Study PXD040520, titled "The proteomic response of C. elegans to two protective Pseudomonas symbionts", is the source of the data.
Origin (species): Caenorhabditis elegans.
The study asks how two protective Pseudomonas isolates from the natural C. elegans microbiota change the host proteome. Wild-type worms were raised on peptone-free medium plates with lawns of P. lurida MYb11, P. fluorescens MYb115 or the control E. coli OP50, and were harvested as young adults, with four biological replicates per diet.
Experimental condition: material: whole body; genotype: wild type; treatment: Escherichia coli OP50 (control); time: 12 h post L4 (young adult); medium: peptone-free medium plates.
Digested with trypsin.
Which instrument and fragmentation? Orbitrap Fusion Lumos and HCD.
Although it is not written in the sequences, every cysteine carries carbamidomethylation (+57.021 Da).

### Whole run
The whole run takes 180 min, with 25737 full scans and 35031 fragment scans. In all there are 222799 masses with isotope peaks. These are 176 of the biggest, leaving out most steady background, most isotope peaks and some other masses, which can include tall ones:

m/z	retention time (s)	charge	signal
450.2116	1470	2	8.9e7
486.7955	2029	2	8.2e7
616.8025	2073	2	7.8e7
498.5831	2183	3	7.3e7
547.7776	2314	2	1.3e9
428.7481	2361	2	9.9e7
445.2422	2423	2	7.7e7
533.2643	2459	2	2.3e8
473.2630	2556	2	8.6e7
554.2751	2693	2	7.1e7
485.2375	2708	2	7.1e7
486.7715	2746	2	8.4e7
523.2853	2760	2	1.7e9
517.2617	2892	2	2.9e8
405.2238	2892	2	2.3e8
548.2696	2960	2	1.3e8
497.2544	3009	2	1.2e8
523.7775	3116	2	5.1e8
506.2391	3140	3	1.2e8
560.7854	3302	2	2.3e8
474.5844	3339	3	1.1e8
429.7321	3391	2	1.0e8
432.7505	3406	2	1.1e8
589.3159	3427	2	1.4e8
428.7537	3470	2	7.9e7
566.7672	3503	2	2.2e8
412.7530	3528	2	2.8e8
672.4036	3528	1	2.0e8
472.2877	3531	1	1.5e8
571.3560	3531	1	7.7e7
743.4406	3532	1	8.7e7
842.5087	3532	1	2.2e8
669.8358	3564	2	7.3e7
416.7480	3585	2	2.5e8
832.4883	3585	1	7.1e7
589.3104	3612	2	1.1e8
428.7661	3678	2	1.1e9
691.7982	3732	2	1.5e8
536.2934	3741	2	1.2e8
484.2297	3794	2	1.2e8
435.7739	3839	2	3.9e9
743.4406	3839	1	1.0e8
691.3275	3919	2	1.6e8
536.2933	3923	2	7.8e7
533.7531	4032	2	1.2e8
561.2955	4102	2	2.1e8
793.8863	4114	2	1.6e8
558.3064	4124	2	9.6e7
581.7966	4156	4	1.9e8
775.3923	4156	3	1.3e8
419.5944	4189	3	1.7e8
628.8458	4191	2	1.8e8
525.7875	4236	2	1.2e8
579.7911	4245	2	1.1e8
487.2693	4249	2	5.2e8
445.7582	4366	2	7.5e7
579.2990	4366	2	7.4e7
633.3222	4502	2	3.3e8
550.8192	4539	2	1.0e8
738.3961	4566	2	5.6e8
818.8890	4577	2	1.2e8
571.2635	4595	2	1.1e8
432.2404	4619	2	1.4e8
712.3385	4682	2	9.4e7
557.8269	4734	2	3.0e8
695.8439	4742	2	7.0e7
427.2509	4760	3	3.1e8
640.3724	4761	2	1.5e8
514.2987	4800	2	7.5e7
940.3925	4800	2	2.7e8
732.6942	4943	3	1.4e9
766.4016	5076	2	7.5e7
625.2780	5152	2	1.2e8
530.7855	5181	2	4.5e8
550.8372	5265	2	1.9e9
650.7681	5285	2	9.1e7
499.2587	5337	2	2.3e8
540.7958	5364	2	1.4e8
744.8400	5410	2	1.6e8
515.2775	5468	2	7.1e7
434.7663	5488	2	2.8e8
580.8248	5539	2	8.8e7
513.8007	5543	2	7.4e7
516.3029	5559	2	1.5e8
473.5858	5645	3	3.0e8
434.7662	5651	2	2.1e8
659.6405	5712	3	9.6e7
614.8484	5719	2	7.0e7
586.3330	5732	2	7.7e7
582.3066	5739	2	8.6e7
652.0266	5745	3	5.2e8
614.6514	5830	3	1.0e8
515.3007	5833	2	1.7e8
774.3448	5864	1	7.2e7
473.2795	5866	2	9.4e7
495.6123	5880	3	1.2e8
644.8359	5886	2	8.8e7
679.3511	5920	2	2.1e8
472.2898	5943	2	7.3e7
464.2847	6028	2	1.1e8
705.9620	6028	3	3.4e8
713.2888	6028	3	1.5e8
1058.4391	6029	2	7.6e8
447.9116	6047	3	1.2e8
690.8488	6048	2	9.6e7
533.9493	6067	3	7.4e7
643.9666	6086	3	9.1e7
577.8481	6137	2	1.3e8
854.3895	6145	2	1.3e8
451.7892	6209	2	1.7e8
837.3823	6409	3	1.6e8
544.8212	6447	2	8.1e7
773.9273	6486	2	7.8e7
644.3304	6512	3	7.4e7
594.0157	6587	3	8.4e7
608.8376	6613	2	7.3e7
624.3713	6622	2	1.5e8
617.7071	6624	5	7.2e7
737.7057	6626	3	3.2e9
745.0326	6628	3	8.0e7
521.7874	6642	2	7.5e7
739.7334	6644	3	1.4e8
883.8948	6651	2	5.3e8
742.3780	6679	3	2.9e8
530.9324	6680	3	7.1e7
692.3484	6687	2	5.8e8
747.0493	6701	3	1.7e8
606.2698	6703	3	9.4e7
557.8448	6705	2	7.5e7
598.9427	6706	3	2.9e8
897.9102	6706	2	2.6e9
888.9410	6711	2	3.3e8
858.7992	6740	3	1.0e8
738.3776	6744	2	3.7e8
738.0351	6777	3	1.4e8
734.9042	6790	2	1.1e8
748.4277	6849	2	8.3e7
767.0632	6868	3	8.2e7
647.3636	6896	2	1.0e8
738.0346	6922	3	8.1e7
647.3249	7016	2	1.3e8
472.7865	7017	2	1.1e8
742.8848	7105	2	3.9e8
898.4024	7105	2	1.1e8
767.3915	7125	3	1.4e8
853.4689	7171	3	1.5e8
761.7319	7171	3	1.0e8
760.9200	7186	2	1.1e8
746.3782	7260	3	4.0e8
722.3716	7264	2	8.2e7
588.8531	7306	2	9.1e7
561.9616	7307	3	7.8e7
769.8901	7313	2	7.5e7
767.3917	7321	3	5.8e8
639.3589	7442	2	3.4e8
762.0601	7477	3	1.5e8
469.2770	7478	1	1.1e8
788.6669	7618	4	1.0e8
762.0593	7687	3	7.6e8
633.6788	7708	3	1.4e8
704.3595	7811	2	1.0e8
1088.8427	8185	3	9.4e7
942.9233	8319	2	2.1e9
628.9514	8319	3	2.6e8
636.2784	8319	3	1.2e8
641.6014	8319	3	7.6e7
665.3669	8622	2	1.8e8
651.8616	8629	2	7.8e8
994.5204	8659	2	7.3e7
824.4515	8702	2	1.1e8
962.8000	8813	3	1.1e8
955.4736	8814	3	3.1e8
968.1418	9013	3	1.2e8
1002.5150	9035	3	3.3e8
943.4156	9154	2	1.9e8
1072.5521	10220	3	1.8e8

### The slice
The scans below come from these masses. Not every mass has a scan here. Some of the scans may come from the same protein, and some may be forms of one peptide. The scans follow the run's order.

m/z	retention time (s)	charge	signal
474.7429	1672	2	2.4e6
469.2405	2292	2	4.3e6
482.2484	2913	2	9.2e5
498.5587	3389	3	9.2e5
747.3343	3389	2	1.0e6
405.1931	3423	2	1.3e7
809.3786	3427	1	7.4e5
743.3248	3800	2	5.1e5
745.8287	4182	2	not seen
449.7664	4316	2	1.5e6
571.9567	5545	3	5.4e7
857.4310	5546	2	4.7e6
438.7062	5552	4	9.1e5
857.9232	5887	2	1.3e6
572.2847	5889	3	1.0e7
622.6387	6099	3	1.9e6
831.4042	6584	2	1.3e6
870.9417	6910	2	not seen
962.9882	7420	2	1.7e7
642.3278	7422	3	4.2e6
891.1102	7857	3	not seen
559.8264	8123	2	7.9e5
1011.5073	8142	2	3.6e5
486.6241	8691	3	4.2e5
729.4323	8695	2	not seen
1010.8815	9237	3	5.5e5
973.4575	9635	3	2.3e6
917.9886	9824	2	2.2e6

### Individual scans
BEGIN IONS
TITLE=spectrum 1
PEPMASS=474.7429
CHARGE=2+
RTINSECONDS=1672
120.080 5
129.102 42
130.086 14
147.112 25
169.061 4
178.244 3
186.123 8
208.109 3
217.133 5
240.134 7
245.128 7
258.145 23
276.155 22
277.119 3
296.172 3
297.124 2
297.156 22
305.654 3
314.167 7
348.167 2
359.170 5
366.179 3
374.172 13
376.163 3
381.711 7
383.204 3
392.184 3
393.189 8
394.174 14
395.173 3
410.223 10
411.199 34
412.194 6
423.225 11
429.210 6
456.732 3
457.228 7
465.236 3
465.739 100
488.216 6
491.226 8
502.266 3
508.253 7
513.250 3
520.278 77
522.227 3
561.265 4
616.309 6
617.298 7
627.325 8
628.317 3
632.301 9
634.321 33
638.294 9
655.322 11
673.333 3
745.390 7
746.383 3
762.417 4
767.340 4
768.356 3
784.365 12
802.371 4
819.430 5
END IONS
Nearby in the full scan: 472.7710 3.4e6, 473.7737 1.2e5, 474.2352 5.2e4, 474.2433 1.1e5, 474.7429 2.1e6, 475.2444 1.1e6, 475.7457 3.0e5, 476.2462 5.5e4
Peak identities: 147.11 [y1 +K], 276.16 [y2 +E], 423.23 [y3 +F], 520.28 [y4 +P], 634.32 [y5 +N], 762.42 [y6 +K], 381.71 [y6 2+], 819.43 [y7 +G], 410.22 [y7 2+], 429.21 [b4], 673.33 [b6 +PF], 802.37 [b7 +E], 129.10 [y1-H2O], 130.09 [y1-NH3], 258.15 [y2-H2O], 502.27 [y4-H2O], 616.31 [y5-H2O], 617.30 [y5-NH3], 745.39 [y6-NH3], 169.06 [b2-H2O], 297.16 [b3-H2O], 411.20 [b4-H2O], 508.25 [b5-H2O], 655.32 [b6-H2O], 784.37 [b7-H2O], 465.74 [prec-H2O 2+], 186.12 [internal GK], 217.13 [internal PF-CO], 245.13 [internal PF], 277.12 [internal FE], 359.17 [internal NPF], 374.17 [internal PFE], 488.22 [internal NPFE], 120.08 [F immonium]
Candidate: EGKNPFEK - very strong, 99%

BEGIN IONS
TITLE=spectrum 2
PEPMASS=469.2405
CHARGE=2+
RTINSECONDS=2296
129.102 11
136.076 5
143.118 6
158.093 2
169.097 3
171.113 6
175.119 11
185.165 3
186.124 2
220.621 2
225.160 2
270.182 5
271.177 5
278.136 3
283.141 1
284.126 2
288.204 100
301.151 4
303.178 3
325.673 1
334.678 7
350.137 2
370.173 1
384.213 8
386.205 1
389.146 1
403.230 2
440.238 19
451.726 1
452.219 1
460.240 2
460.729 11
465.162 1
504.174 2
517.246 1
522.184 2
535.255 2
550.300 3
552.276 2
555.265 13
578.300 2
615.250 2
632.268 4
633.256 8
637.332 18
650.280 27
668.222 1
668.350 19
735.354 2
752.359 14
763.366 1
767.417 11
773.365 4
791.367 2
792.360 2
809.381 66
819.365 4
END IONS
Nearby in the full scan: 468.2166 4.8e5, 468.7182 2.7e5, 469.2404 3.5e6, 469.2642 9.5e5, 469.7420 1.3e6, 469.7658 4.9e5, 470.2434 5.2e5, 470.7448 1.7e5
Peak identities: 175.12 [y1 +R], 288.20 [y2 +I], 403.23 [y3 +D], 550.30 [y4 +F], 637.33 [y5 +S], 752.36 [y6 +D], 809.38 [y7 +G], 186.12 [b2 +KG], 301.15 [b3 +D], 535.26 [b5 +SF], 650.28 [b6 +D], 763.37 [b7 +I], 158.09 [y1-NH3], 271.18 [y2-NH3], 386.21 [y3-NH3], 791.37 [y7-H2O], 792.36 [y7-NH3], 169.10 [b2-NH3], 283.14 [b3-H2O], 284.13 [b3-NH3], 370.17 [b4-H2O], 517.25 [b5-H2O], 632.27 [b6-H2O], 633.26 [b6-NH3], 460.24 [prec-H2O 2+], 460.73 [prec-NH3 2+], 350.14 [internal DSF], 465.16 [internal DSFD]
Candidate: KGDSFDIR - very strong, 99%

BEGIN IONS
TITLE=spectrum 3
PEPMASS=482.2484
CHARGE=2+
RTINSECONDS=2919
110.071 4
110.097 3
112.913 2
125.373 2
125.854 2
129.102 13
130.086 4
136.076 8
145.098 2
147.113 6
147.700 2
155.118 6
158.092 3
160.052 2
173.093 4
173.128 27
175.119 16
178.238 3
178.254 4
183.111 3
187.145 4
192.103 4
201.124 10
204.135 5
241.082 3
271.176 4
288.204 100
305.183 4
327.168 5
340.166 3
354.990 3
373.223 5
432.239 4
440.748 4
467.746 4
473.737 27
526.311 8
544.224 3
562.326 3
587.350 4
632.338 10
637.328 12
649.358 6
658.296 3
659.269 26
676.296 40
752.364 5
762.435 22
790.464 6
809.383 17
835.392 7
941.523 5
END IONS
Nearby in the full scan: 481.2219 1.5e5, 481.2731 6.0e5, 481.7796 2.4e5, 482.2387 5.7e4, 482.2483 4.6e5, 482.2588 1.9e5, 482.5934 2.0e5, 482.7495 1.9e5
Relative to scan 2, this peptide measures about 26.02 Da heavier. Shared peaks include scan 2's y1, y2, y5, y6 and y7. Moved by the same mass: that scan's b3 to 327.17, b6 to 676.30.
Peak identities: 175.12 [y1 +R], 288.20 [y2 +I], 637.33 [y5 +SFD], 752.36 [y6 +D], 809.38 [y7 +G], 155.12 [b1 +(+26.02)-K], 327.17 [b3 +GD], 676.30 [b6 +SFD], 158.09 [y1-NH3], 271.18 [y2-NH3], 659.27 [b6-NH3], 473.74 [prec-NH3 2+]
Candidate: (+26.02)-KGDSFDIR - strong, 90%

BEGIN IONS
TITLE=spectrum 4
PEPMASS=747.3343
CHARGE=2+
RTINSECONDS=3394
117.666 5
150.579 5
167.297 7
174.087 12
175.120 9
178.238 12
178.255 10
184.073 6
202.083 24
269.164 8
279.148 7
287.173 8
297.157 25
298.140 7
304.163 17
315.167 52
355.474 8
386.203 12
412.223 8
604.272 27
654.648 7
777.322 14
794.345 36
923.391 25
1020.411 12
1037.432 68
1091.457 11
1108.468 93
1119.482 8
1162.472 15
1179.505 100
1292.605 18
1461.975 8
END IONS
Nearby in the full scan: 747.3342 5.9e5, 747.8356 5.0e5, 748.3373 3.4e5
Peak identities: 175.12 [y1 +R], 304.16 [y2 +E], 604.27 [y5 +GNE], 794.35 [y6 +W(+3.99)], 923.39 [y7 +E], 1037.43 [y8 +N], 1108.47 [y9 +A], 1179.51 [y10 +A], 202.08 [b2 +NS], 315.17 [b3 +L], 386.20 [b4 +A], 777.32 [y6-NH3], 1020.41 [y8-NH3], 1162.47 [y10-NH3], 184.07 [b2-H2O], 297.16 [b3-H2O], 298.14 [b3-NH3], 174.09 [a2], 287.17 [a3]
Candidate: NSLAANEW(+3.99)GNEER - strong, 90%

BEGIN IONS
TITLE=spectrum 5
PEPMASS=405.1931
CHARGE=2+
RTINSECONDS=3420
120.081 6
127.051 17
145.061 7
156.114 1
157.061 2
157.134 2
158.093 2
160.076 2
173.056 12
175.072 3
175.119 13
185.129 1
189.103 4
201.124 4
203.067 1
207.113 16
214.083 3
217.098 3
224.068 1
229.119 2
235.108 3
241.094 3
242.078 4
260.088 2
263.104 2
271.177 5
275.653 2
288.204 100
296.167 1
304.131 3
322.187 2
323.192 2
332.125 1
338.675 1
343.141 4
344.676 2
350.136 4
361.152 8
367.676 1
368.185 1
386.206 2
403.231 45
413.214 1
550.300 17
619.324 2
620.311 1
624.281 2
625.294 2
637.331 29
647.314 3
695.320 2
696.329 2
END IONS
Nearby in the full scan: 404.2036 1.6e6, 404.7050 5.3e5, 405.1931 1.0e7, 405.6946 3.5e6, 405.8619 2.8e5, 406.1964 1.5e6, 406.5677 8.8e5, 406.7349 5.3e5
Against scan 2, the neutral mass is about 128.09 Da lighter. Shared peaks include that scan's y1, y2, y3, y4 and y5. Shifted by that mass: that scan's b3 to 173.06 (b2 here).
Peak identities: 175.12 [y1 +R], 288.20 [y2 +I], 403.23 [y3 +D], 550.30 [y4 +F], 275.65 [y4 2+], 637.33 [y5 +S], 173.06 [b2 +GD], 260.09 [b3 +S], 158.09 [y1-NH3], 271.18 [y2-NH3], 386.21 [y3-NH3], 619.32 [y5-H2O], 620.31 [y5-NH3], 367.68 [y6-H2O 2+], 242.08 [b3-H2O], 145.06 [a2], 175.07 [internal DS-CO], 201.12 [internal DI-CO], 203.07 [internal DS], 207.11 [internal SF-CO], 217.10 [internal SF-H2O], 229.12 [internal DI], 235.11 [internal SF], 263.10 [internal FD], 332.13 [internal DSF-H2O], 350.14 [internal DSF], 120.08 [F immonium]
Candidate: GDSFDIR - very strong, 99%

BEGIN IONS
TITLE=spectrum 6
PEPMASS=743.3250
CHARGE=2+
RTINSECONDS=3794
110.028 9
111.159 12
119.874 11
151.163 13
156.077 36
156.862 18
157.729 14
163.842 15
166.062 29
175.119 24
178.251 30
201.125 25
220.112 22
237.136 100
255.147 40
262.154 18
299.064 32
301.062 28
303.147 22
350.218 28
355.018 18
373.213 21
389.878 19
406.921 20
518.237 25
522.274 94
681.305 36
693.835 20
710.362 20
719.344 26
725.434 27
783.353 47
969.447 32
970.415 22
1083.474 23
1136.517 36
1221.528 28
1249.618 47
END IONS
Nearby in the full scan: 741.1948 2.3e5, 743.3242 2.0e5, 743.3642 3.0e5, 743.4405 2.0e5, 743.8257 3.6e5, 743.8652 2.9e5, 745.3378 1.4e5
Peak identities: 175.12 [y1 +R], 262.15 [y2 +S], 522.27 [y4 +PY], 783.35 [y6 +NM(+15.99)], 969.45 [y7 +W], 1083.47 [y8 +N], 201.13 [b2 +VT]
Candidate: VTSDNWNM(+15.99)PYSR - very strong, 99%

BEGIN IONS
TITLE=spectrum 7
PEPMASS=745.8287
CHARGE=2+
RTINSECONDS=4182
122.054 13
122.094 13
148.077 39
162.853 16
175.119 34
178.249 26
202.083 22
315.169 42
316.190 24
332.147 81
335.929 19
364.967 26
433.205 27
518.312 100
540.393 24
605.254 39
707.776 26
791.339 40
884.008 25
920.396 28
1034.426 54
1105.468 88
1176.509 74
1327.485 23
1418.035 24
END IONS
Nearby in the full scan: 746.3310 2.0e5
Against scan 4, the neutral mass is about 3.01 Da lighter. Recurring here: that scan's b2, b3 and y1. Moved by the same mass: scan 4's y6 to 791.34, y7 to 920.40, y8 to 1034.43, y9 to 1105.47, y10 to 1176.51.
Peak identities: 175.12 [y1 +R], 433.21 [y3 +EE], 605.25 [y5 +GN(+0.98)], 791.34 [y6 +W], 920.40 [y7 +E], 1034.43 [y8 +N], 1105.47 [y9 +A], 1176.51 [y10 +A], 202.08 [b2 +NS], 315.17 [b3 +L]
Candidate: NSLAANEWGN(+0.98)EER - very strong, 98%

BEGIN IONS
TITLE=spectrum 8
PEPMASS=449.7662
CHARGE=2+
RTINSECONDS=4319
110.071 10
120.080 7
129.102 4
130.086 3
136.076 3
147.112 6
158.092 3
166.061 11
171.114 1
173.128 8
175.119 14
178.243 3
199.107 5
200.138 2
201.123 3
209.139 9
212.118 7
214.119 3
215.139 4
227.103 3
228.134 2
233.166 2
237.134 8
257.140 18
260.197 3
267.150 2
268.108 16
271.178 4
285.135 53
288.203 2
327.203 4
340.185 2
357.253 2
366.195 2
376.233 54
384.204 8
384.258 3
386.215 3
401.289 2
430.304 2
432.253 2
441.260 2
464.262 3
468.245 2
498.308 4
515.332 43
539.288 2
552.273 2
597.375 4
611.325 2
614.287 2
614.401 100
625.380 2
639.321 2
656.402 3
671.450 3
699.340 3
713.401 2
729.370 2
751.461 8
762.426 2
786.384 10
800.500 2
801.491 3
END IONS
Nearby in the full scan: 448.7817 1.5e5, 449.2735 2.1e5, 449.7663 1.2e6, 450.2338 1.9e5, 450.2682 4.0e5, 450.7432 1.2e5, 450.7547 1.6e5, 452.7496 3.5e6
Peak identities: 175.12 [y1 +R], 288.20 [y2 +L], 401.29 [y3 +L], 515.33 [y4 +N], 614.40 [y5 +V], 751.46 [y6 +H], 376.23 [y6 2+], 285.14 [b2 +FH], 384.20 [b3 +V], 611.33 [b5 +NL], 158.09 [y1-NH3], 271.18 [y2-NH3], 384.26 [y3-NH3], 498.31 [y4-NH3], 597.38 [y5-NH3], 366.20 [b3-H2O], 257.14 [a2], 441.26 [prec-NH3 2+], 200.14 [internal NL-CO], 209.14 [internal HV-CO], 214.12 [internal VN], 228.13 [internal NL], 237.13 [internal HV], 327.20 [internal VNL], 464.26 [internal HVNL], 110.07 [H immonium], 120.08 [F immonium]
Candidate: FHVNLLR - very strong, 99%

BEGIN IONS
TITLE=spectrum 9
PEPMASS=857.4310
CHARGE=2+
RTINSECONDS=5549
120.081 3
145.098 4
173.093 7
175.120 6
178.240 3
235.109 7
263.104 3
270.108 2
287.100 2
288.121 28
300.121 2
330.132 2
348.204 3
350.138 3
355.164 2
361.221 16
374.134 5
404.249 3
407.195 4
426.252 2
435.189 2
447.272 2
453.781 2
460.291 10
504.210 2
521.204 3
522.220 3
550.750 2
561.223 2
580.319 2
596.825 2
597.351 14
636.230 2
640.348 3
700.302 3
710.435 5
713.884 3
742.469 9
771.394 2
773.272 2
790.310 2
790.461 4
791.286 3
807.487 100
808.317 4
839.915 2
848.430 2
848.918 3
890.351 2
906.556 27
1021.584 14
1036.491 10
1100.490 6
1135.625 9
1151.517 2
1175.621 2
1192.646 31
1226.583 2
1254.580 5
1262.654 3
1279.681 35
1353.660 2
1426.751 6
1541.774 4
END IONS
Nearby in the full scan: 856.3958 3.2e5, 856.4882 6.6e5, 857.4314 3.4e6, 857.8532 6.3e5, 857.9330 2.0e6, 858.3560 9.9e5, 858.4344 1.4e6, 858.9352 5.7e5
Peak identities: 175.12 [y1 +R], 361.22 [y3 +SV], 460.29 [y4 +V], 597.35 [y5 +H], 710.44 [y6 +L], 807.49 [y7 +P], 906.56 [y8 +V], 453.78 [y8 2+], 1021.58 [y9 +D], 1135.63 [y10 +N], 1192.65 [y11 +G], 596.83 [y11 2+], 1279.68 [y12 +S], 640.35 [y12 2+], 1426.75 [y13 +F], 713.88 [y13 2+], 1541.77 [y14 +D], 771.39 [y14 2+], 173.09 [b2 +TA], 288.12 [b3 +D], 435.19 [b4 +F], 522.22 [b5 +S], 808.32 [b8 +GND], 1254.58 [b12], 1353.66 [b13 +V], 580.32 [y5-NH3], 790.46 [y7-NH3], 1175.62 [y11-NH3], 1262.65 [y12-NH3], 270.11 [b3-H2O], 504.21 [b5-H2O], 790.31 [b8-H2O], 791.29 [b8-NH3], 890.35 [b9-NH3], 1100.49 [b11-NH3], 145.10 [a2], 407.20 [a4], 1226.58 [a12], 848.43 [prec-H2O 2+], 848.92 [prec-NH3 2+], 235.11 [internal FS], 263.10 [internal DF], 287.10 [internal GND], 348.20 [internal PLH], 350.14 [internal DFS], 374.13 [internal SGND], 447.27 [internal VPLH], 120.08 [F immonium]
Candidate: TADFSGNDVPLHVSVR - very strong, 99%

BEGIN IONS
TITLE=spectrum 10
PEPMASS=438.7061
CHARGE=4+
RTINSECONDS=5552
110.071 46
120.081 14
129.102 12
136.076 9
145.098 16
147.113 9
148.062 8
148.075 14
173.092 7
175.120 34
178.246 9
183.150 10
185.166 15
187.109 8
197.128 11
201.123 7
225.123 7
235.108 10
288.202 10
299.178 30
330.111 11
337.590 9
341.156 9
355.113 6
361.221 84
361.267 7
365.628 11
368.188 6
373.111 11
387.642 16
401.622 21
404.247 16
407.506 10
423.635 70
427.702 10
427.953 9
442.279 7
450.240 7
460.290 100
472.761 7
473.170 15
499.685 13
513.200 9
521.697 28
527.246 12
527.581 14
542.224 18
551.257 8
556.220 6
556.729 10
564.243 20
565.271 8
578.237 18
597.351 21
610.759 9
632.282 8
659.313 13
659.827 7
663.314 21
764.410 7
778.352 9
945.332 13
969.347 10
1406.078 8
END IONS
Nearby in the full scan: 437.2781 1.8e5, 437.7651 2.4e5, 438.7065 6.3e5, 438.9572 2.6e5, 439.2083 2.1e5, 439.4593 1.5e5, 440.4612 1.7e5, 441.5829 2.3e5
Peak identities: 175.12 [y1 +R], 361.22 [y3 +SV], 460.29 [y4 +V], 597.35 [y5 +H], 299.18 [y5 2+], 404.25 [y7 2+ +PL], 659.31 [y12 2+], 527.25 [y14 3+ +DF], 173.09 [b2 +TA], 945.33 [b9], 442.28 [y4-H2O], 145.10 [a2], 187.11 [internal VS], 197.13 [internal VP], 235.11 [internal FS], 110.07 [H immonium], 120.08 [F immonium], 527.58 [y14 3+ isotope]
Candidate: TADFSGNDVPLHVSVR and a calcium ion in place of two protons (+37.947 Da), position not fixed by the fragments - weak, 40%; or something unlisted - weak, 60%

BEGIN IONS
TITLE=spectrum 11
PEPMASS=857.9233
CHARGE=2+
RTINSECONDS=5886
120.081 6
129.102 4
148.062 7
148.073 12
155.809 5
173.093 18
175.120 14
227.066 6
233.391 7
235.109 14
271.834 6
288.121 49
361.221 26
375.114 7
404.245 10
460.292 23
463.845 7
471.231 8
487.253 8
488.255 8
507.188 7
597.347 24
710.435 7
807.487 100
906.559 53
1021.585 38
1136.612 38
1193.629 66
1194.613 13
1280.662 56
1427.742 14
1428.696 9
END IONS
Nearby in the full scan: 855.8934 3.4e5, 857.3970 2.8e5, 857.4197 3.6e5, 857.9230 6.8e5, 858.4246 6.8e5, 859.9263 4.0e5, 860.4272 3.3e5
Compared with scan 9, the neutral mass is about 0.98 Da heavier. The peaks in common include that scan's y1, y3, y4, y5, y6, y7, y8 and y9. Shifted by that mass: scan 9's y10 to 1136.61, y11 to 1193.63, y12 to 1280.66, y13 to 1427.74.
Peak identities: 175.12 [y1 +R], 361.22 [y3 +SV], 460.29 [y4 +V], 597.35 [y5 +H], 710.44 [y6 +L], 807.49 [y7 +P], 906.56 [y8 +V], 1021.59 [y9 +D], 1136.61 [y10 +N(+0.98)], 1193.63 [y11 +G], 1280.66 [y12 +S], 1427.74 [y13 +F], 173.09 [b2 +TA], 288.12 [b3 +D], 235.11 [internal FS], 375.11 [internal SGN(+0.98)D], 120.08 [F immonium]
Candidate: TADFSGN(+0.98)DVPLHVSVR - very strong, 99%

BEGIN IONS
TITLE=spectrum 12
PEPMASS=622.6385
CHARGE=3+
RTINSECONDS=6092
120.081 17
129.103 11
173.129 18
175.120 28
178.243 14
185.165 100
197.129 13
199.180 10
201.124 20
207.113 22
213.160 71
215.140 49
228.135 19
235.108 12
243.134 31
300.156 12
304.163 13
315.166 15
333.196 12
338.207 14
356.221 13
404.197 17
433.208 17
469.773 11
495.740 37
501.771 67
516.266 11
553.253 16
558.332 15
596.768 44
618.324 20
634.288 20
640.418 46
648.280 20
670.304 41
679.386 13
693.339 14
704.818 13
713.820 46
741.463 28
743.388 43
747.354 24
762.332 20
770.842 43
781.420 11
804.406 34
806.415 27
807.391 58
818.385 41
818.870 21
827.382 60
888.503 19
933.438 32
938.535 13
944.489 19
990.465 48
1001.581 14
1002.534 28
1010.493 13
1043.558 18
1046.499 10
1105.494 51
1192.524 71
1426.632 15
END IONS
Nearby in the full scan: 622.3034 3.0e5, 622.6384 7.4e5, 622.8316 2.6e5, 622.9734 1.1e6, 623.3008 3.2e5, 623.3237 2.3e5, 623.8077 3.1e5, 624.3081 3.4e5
Peak identities: 175.12 [y1 +R], 304.16 [y2 +E], 433.21 [y3 +E], 618.32 [y5 +GK], 804.41 [y6 +W], 933.44 [y7 +E], 990.47 [y8 +G], 495.74 [y8 2+], 1105.49 [y9 +N(+0.98)], 553.25 [y9 2+], 1192.52 [y10 +S], 596.77 [y10 2+], 670.30 [y11 2+ +F], 1426.63 [y12 +S], 713.82 [y12 2+], 770.84 [y13 2+ +N], 827.38 [y14 2+ +L], 213.16 [b2 +IV], 704.82 [y12-H2O 2+], 762.33 [y13-NH3 2+], 818.39 [y14-H2O 2+], 818.87 [y14-NH3 2+], 185.17 [a2], 207.11 [internal SF-CO], 228.14 [internal LN], 235.11 [internal SF], 315.17 [internal LNS], 120.08 [F immonium]
Candidate: IVLNSFSN(+0.98)GEWGKEER - very strong, 99%

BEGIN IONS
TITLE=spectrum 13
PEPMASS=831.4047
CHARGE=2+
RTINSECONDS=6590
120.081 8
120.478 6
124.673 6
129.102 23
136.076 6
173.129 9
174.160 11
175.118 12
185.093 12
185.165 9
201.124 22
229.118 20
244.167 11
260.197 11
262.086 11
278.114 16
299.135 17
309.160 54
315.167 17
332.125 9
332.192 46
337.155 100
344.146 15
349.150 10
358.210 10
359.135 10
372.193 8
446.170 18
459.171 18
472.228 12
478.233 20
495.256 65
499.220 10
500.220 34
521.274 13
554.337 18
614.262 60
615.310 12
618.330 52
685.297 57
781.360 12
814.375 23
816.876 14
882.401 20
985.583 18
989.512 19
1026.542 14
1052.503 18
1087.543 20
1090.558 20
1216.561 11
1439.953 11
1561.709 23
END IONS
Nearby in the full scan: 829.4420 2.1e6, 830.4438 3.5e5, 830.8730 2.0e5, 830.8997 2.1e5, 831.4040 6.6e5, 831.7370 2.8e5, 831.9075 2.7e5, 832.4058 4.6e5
Peak identities: 260.20 [y2 +IK], 521.27 [y4 +NM(+15.99)], 618.33 [y5 +P], 989.51 [y9], 495.26 [y9 2+], 1090.56 [y10 +T], 229.12 [b2 +DL], 344.15 [b3 +D], 459.17 [b4 +D], 129.10 [y1-H2O], 201.12 [a2], 315.17 [internal TNV]
Candidate: DLDDLTGTNVPNM(+15.99)IK - very strong, 99%

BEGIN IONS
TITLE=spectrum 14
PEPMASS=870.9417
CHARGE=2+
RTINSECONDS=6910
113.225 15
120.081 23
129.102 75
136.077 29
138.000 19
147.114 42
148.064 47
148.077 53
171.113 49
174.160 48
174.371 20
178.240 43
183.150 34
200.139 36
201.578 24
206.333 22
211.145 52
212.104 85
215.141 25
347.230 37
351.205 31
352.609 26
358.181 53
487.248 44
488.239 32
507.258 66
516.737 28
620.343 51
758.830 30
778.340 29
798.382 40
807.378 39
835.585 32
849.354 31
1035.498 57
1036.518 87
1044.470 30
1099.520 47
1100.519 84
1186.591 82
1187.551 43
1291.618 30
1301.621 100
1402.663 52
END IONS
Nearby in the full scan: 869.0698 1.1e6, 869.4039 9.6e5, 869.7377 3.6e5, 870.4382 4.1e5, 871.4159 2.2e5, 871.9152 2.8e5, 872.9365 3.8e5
Peak identities: none
Candidate: unidentified

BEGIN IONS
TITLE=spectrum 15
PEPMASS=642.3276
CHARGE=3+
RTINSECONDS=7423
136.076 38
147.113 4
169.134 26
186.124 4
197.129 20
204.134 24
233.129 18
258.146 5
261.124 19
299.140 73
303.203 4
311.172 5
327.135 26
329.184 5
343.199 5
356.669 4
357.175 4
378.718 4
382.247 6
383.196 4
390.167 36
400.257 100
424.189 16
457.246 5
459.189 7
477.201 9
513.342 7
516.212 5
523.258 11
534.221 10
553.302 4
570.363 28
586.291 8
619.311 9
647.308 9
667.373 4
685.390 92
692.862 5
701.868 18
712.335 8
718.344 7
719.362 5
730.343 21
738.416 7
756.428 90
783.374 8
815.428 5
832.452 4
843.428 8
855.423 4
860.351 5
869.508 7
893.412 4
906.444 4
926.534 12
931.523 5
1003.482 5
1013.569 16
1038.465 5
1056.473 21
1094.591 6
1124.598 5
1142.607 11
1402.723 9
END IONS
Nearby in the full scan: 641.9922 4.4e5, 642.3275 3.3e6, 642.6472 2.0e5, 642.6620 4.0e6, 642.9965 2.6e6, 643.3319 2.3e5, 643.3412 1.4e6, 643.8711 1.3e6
Peak identities: 147.11 [y1 +K], 204.13 [y2 +G], 303.20 [y3 +V], 400.26 [y4 +P], 513.34 [y5 +L], 570.36 [y6 +G], 685.39 [y7 +N(+0.98)], 343.20 [y7 2+], 756.43 [y8 +A], 378.72 [y8 2+], 869.51 [y9 +L], 926.53 [y10 +G], 1013.57 [y11 +S], 1142.61 [y12 +E], 1402.72 [y14 +PY], 701.87 [y14 2+], 327.14 [b2 +YY], 424.19 [b3 +P], 523.26 [b4 +V], 783.37 [b6 +PY], 1056.47 [b9 +ESG], 186.12 [y2-H2O], 382.25 [y4-H2O], 1124.60 [y12-H2O], 692.86 [y14-H2O 2+], 1038.47 [b9-H2O], 299.14 [a2], 169.13 [internal PV-CO], 197.13 [internal PV], 233.13 [internal YP-CO], 258.15 [internal SGL], 261.12 [internal YP], 329.18 [internal SGLA], 357.18 [internal GLAN(+0.98)], 383.20 [internal N(+0.98)GLP], 390.17 [internal PYE], 457.25 [internal YPVP], 477.20 [internal PYES], 534.22 [internal PYESG], 586.29 [internal PVPYE], 647.31 [internal PYESGL], 136.08 [Y immonium]
Candidate: YYPVPYESGLAN(+0.98)GLPVGK - very strong, 99%

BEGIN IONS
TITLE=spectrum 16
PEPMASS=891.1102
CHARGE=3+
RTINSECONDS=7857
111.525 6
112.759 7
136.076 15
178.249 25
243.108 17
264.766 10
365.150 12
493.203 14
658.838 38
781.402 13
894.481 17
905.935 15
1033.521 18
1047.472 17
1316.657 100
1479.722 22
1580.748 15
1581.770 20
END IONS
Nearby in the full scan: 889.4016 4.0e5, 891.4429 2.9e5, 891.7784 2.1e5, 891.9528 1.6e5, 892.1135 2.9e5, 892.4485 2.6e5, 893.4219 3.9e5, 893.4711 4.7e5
Peak identities: 894.48 [y8], 1316.66 [y12], 658.84 [y12 2+], 1479.72 [y13 +Y], 1580.75 [y14 +T], 905.94 [y16 2+ +MV], 1033.52 [y19 2+ +AAI], 365.15 [b3 +YSN], 493.20 [b4 +Q], 243.11 [internal NQ], 136.08 [Y immonium]
Candidate: YSNQLAAIMVTYPSTHGVFESSIR - strong, 90%

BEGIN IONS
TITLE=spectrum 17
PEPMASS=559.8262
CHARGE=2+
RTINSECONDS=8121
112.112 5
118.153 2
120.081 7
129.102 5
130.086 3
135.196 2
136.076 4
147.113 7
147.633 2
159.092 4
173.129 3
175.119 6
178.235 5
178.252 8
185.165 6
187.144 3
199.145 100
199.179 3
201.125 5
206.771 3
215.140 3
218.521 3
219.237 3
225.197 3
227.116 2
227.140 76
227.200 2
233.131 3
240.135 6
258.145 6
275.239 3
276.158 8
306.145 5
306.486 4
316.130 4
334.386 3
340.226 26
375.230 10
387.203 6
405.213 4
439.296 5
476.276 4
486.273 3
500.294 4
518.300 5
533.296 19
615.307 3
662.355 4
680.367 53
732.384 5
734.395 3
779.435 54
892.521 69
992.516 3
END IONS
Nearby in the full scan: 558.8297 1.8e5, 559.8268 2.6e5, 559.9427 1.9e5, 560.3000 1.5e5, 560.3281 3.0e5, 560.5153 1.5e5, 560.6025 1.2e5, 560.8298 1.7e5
Peak identities: 147.11 [y1 +K], 276.16 [y2 +E], 375.23 [y3 +V], 476.28 [y4 +T], 533.30 [y5 +G], 680.37 [y6 +F], 779.44 [y7 +V], 892.52 [y8 +L], 227.14 [b2 +(+26.02)-SL], 340.23 [b3 +L], 439.30 [b4 +V], 129.10 [y1-H2O], 130.09 [y1-NH3], 258.15 [y2-H2O], 662.36 [y6-H2O], 199.15 [a2], 173.13 [internal TV-CO], 201.13 [internal TV], 306.15 [internal FGT], 405.21 [internal VFGT], 120.08 [F immonium]
Candidate: (+26.02)-SLLVFGTVEK - moderate, 80%; or something unlisted - very weak, 20%

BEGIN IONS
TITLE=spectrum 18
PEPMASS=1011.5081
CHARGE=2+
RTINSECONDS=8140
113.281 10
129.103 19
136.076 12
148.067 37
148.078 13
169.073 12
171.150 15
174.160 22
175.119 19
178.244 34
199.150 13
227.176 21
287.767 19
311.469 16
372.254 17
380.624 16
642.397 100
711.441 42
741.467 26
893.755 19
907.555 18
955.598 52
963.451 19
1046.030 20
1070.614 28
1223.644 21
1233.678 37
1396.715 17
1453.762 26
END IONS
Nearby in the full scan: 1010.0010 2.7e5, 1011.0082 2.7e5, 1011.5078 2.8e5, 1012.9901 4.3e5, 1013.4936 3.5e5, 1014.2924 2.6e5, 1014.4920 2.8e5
Peak identities: 175.12 [y1 +R], 642.40 [y6], 741.47 [y7 +V], 955.60 [y9 +TI], 1070.61 [y10 +D], 1233.68 [y11 +Y], 1453.76 [y13 +GY], 136.08 [Y immonium]
Candidate: SYIGM(+15.99)GYYDTIVPAVISR isolated at M+1 - strong, 90%

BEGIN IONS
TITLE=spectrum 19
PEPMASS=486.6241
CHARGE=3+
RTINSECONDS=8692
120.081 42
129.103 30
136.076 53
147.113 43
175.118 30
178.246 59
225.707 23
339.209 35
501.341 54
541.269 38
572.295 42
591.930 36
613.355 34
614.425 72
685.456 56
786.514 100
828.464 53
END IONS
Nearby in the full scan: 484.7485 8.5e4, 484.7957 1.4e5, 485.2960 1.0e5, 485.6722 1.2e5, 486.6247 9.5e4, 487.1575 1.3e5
Peak identities: 147.11 [y1 +K], 501.34 [y4 +QLI], 614.43 [y5 +I], 685.46 [y6 +A], 786.51 [y7 +T], 129.10 [y1-H2O]
Candidate: GASETILTAIQLIK - strong, 90%

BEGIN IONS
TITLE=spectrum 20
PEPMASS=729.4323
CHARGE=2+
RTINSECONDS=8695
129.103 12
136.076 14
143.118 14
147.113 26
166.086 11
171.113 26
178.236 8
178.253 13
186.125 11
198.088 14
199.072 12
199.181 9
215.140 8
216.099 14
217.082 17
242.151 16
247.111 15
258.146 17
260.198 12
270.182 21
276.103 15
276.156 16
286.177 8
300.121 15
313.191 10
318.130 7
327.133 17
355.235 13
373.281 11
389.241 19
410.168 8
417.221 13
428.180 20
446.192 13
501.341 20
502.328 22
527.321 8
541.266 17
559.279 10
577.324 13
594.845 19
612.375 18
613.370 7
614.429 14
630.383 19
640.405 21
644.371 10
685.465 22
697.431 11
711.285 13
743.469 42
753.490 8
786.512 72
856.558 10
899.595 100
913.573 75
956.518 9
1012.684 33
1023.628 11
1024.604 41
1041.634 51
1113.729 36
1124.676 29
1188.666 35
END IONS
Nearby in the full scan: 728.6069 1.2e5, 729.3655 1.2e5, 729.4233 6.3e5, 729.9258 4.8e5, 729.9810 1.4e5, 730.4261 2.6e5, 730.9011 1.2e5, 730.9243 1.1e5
Same neutral mass as scan 19, in a different charge state and at about the same time. Recurring here: scan 19's y1, y4, y5, y6 and y7.
Peak identities: 147.11 [y1 +K], 260.20 [y2 +I], 373.28 [y3 +L], 501.34 [y4 +Q], 614.43 [y5 +I], 685.47 [y6 +A], 786.51 [y7 +T], 899.60 [y8 +L], 1012.68 [y9 +I], 1113.73 [y10 +T], 216.10 [b3 +GAS], 446.19 [b5 +ET], 559.28 [b6 +I], 129.10 [y1-H2O], 613.37 [y11-NH3 2+], 198.09 [b3-H2O], 327.13 [b4-H2O], 428.18 [b5-H2O], 541.27 [b6-H2O], 286.18 [internal LTA], 300.12 [internal SET-H2O], 313.19 [internal AIQ], 318.13 [internal SET], 355.24 [internal IQL]
Candidate: GASETILTAIQLIK - very strong, 99%

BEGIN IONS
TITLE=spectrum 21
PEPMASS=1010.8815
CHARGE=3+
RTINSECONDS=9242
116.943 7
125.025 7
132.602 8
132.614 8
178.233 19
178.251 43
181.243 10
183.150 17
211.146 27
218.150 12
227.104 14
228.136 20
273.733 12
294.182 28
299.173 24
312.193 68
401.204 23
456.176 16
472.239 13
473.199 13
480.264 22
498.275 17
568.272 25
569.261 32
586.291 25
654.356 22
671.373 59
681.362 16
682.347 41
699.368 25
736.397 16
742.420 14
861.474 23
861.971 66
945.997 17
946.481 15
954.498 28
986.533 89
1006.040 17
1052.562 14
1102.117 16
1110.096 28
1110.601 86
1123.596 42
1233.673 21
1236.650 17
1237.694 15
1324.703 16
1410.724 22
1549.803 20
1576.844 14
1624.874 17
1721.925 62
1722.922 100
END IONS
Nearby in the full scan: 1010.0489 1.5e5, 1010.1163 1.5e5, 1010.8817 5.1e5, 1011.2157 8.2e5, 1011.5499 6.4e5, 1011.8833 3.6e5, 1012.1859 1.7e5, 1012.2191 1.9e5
Peak identities: 218.15 [y2 +AK], 671.37 [y6], 742.42 [y7 +A], 986.53 [y9 +PF], 1123.60 [y10 +H], 1236.65 [y11 +I], 1410.72 [y13 +SS], 1624.87 [y15 +TL], 1721.93 [y16 +P], 861.47 [y16 2+], 954.50 [y17 2+ +W], 1110.10 [y20 2+ +PIT], 228.14 [b2 +LN], 299.17 [b3 +A], 586.29 [b6 +SAE], 699.37 [b7 +L], 654.36 [y6-NH3], 946.00 [y17-NH3 2+], 1052.56 [y19-H2O 2+], 568.27 [b6-H2O], 569.26 [b6-NH3], 681.36 [b7-H2O], 682.35 [b7-NH3], 183.15 [internal IP-CO], 211.15 [internal IP], 294.18 [internal PIT-H2O], 312.19 [internal PIT], 401.20 [internal SAEL], 498.28 [internal PITW], 1722.92 [y16 isotope]
Candidate: LNASAELIPITWPTLSSIHPFAPVEQAK - very strong, 99%

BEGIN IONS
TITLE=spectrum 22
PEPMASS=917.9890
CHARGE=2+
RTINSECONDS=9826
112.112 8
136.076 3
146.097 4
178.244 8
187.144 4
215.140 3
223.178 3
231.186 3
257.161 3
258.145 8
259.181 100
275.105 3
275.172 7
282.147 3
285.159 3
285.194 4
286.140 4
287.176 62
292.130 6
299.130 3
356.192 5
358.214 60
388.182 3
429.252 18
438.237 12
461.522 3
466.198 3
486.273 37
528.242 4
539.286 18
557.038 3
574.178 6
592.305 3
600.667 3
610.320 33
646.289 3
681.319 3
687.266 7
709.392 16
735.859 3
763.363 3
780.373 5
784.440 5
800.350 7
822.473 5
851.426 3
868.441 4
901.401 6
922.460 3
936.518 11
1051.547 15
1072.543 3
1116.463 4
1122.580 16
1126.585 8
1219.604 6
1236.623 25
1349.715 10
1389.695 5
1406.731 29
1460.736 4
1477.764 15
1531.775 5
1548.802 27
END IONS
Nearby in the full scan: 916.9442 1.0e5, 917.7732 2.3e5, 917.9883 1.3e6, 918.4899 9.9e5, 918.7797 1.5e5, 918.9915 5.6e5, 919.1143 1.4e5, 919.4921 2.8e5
Peak identities: 1051.55 [y9], 1122.58 [y10 +A], 1236.62 [y12 +GG], 1349.72 [y13 +L], 486.27 [b4], 784.44 [b8], 1219.60 [y12-NH3], 136.08 [Y immonium]
Candidate: LKPM(+15.99)LGGAYNQIEGSIK - very weak, 30%; or something unlisted - moderate, 70%

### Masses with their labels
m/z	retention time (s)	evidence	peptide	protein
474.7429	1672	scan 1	EGKNPFEK	lec-1
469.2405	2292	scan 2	KGDSFDIR	lec-1
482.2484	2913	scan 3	(+26.02)-KGDSFDIR	lec-1
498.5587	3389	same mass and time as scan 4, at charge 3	NSLAANEW(+3.99)GNEER	lec-1
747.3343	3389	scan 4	NSLAANEW(+3.99)GNEER	lec-1
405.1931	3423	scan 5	GDSFDIR	lec-1
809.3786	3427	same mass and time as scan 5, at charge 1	GDSFDIR	lec-1
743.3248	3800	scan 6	VTSDNWNM(+15.99)PYSR	gldc-1
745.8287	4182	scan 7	NSLAANEWGN(+0.98)EER	lec-1
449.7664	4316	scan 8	FHVNLLR	lec-1
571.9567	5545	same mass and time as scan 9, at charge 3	TADFSGNDVPLHVSVR	lec-1
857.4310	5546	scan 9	TADFSGNDVPLHVSVR	lec-1
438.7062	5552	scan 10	TADFSGNDVPLHVSVR with a calcium ion in place of two protons (+37.947 Da); the site is not settled (only a guess)	lec-1, if the peptide is right
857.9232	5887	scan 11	TADFSGN(+0.98)DVPLHVSVR	lec-1
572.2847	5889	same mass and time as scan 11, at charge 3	TADFSGN(+0.98)DVPLHVSVR	lec-1
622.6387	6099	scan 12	IVLNSFSN(+0.98)GEWGKEER	lec-1
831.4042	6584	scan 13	DLDDLTGTNVPNM(+15.99)IK	gldc-1
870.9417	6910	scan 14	unknown	-
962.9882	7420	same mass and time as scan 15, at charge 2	YYPVPYESGLAN(+0.98)GLPVGK	lec-1
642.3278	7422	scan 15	YYPVPYESGLAN(+0.98)GLPVGK	lec-1
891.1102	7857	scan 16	YSNQLAAIMVTYPSTHGVFESSIR	gldc-1
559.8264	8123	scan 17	(+26.02)-SLLVFGTVEK (uncertain)	lec-1, if the peptide is right
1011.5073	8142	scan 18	SYIGM(+15.99)GYYDTIVPAVISR isolated at M+1	gldc-1
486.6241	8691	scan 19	GASETILTAIQLIK	cfim-2
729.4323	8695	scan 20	GASETILTAIQLIK	cfim-2
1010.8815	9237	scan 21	LNASAELIPITWPTLSSIHPFAPVEQAK	gldc-1
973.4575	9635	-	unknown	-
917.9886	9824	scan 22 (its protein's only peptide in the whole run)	LKPM(+15.99)LGGAYNQIEGSIK (only a guess)	obr-3, if the peptide is right (rests on one peptide)

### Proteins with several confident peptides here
- Scans 1, 2, 3, 4, 5, 7, 8, 9, 11, 12 and 15: 8 peptides of 32 kDa beta-galactoside-binding lectin (lec-1, P36573). These scans cover residues 48-63, 69-84, 91-98, 147-164, 179-185 and 206-226 of its 279 residues. Scans 10 and 17 may belong here too.
- Scans 6, 13, 16, 18 and 21: 5 peptides of Glycine cleavage system P protein (gldc-1, Q21962). These scans cover residues 53-67, 99-116, 539-566, 665-688 and 927-938 of its 979 residues.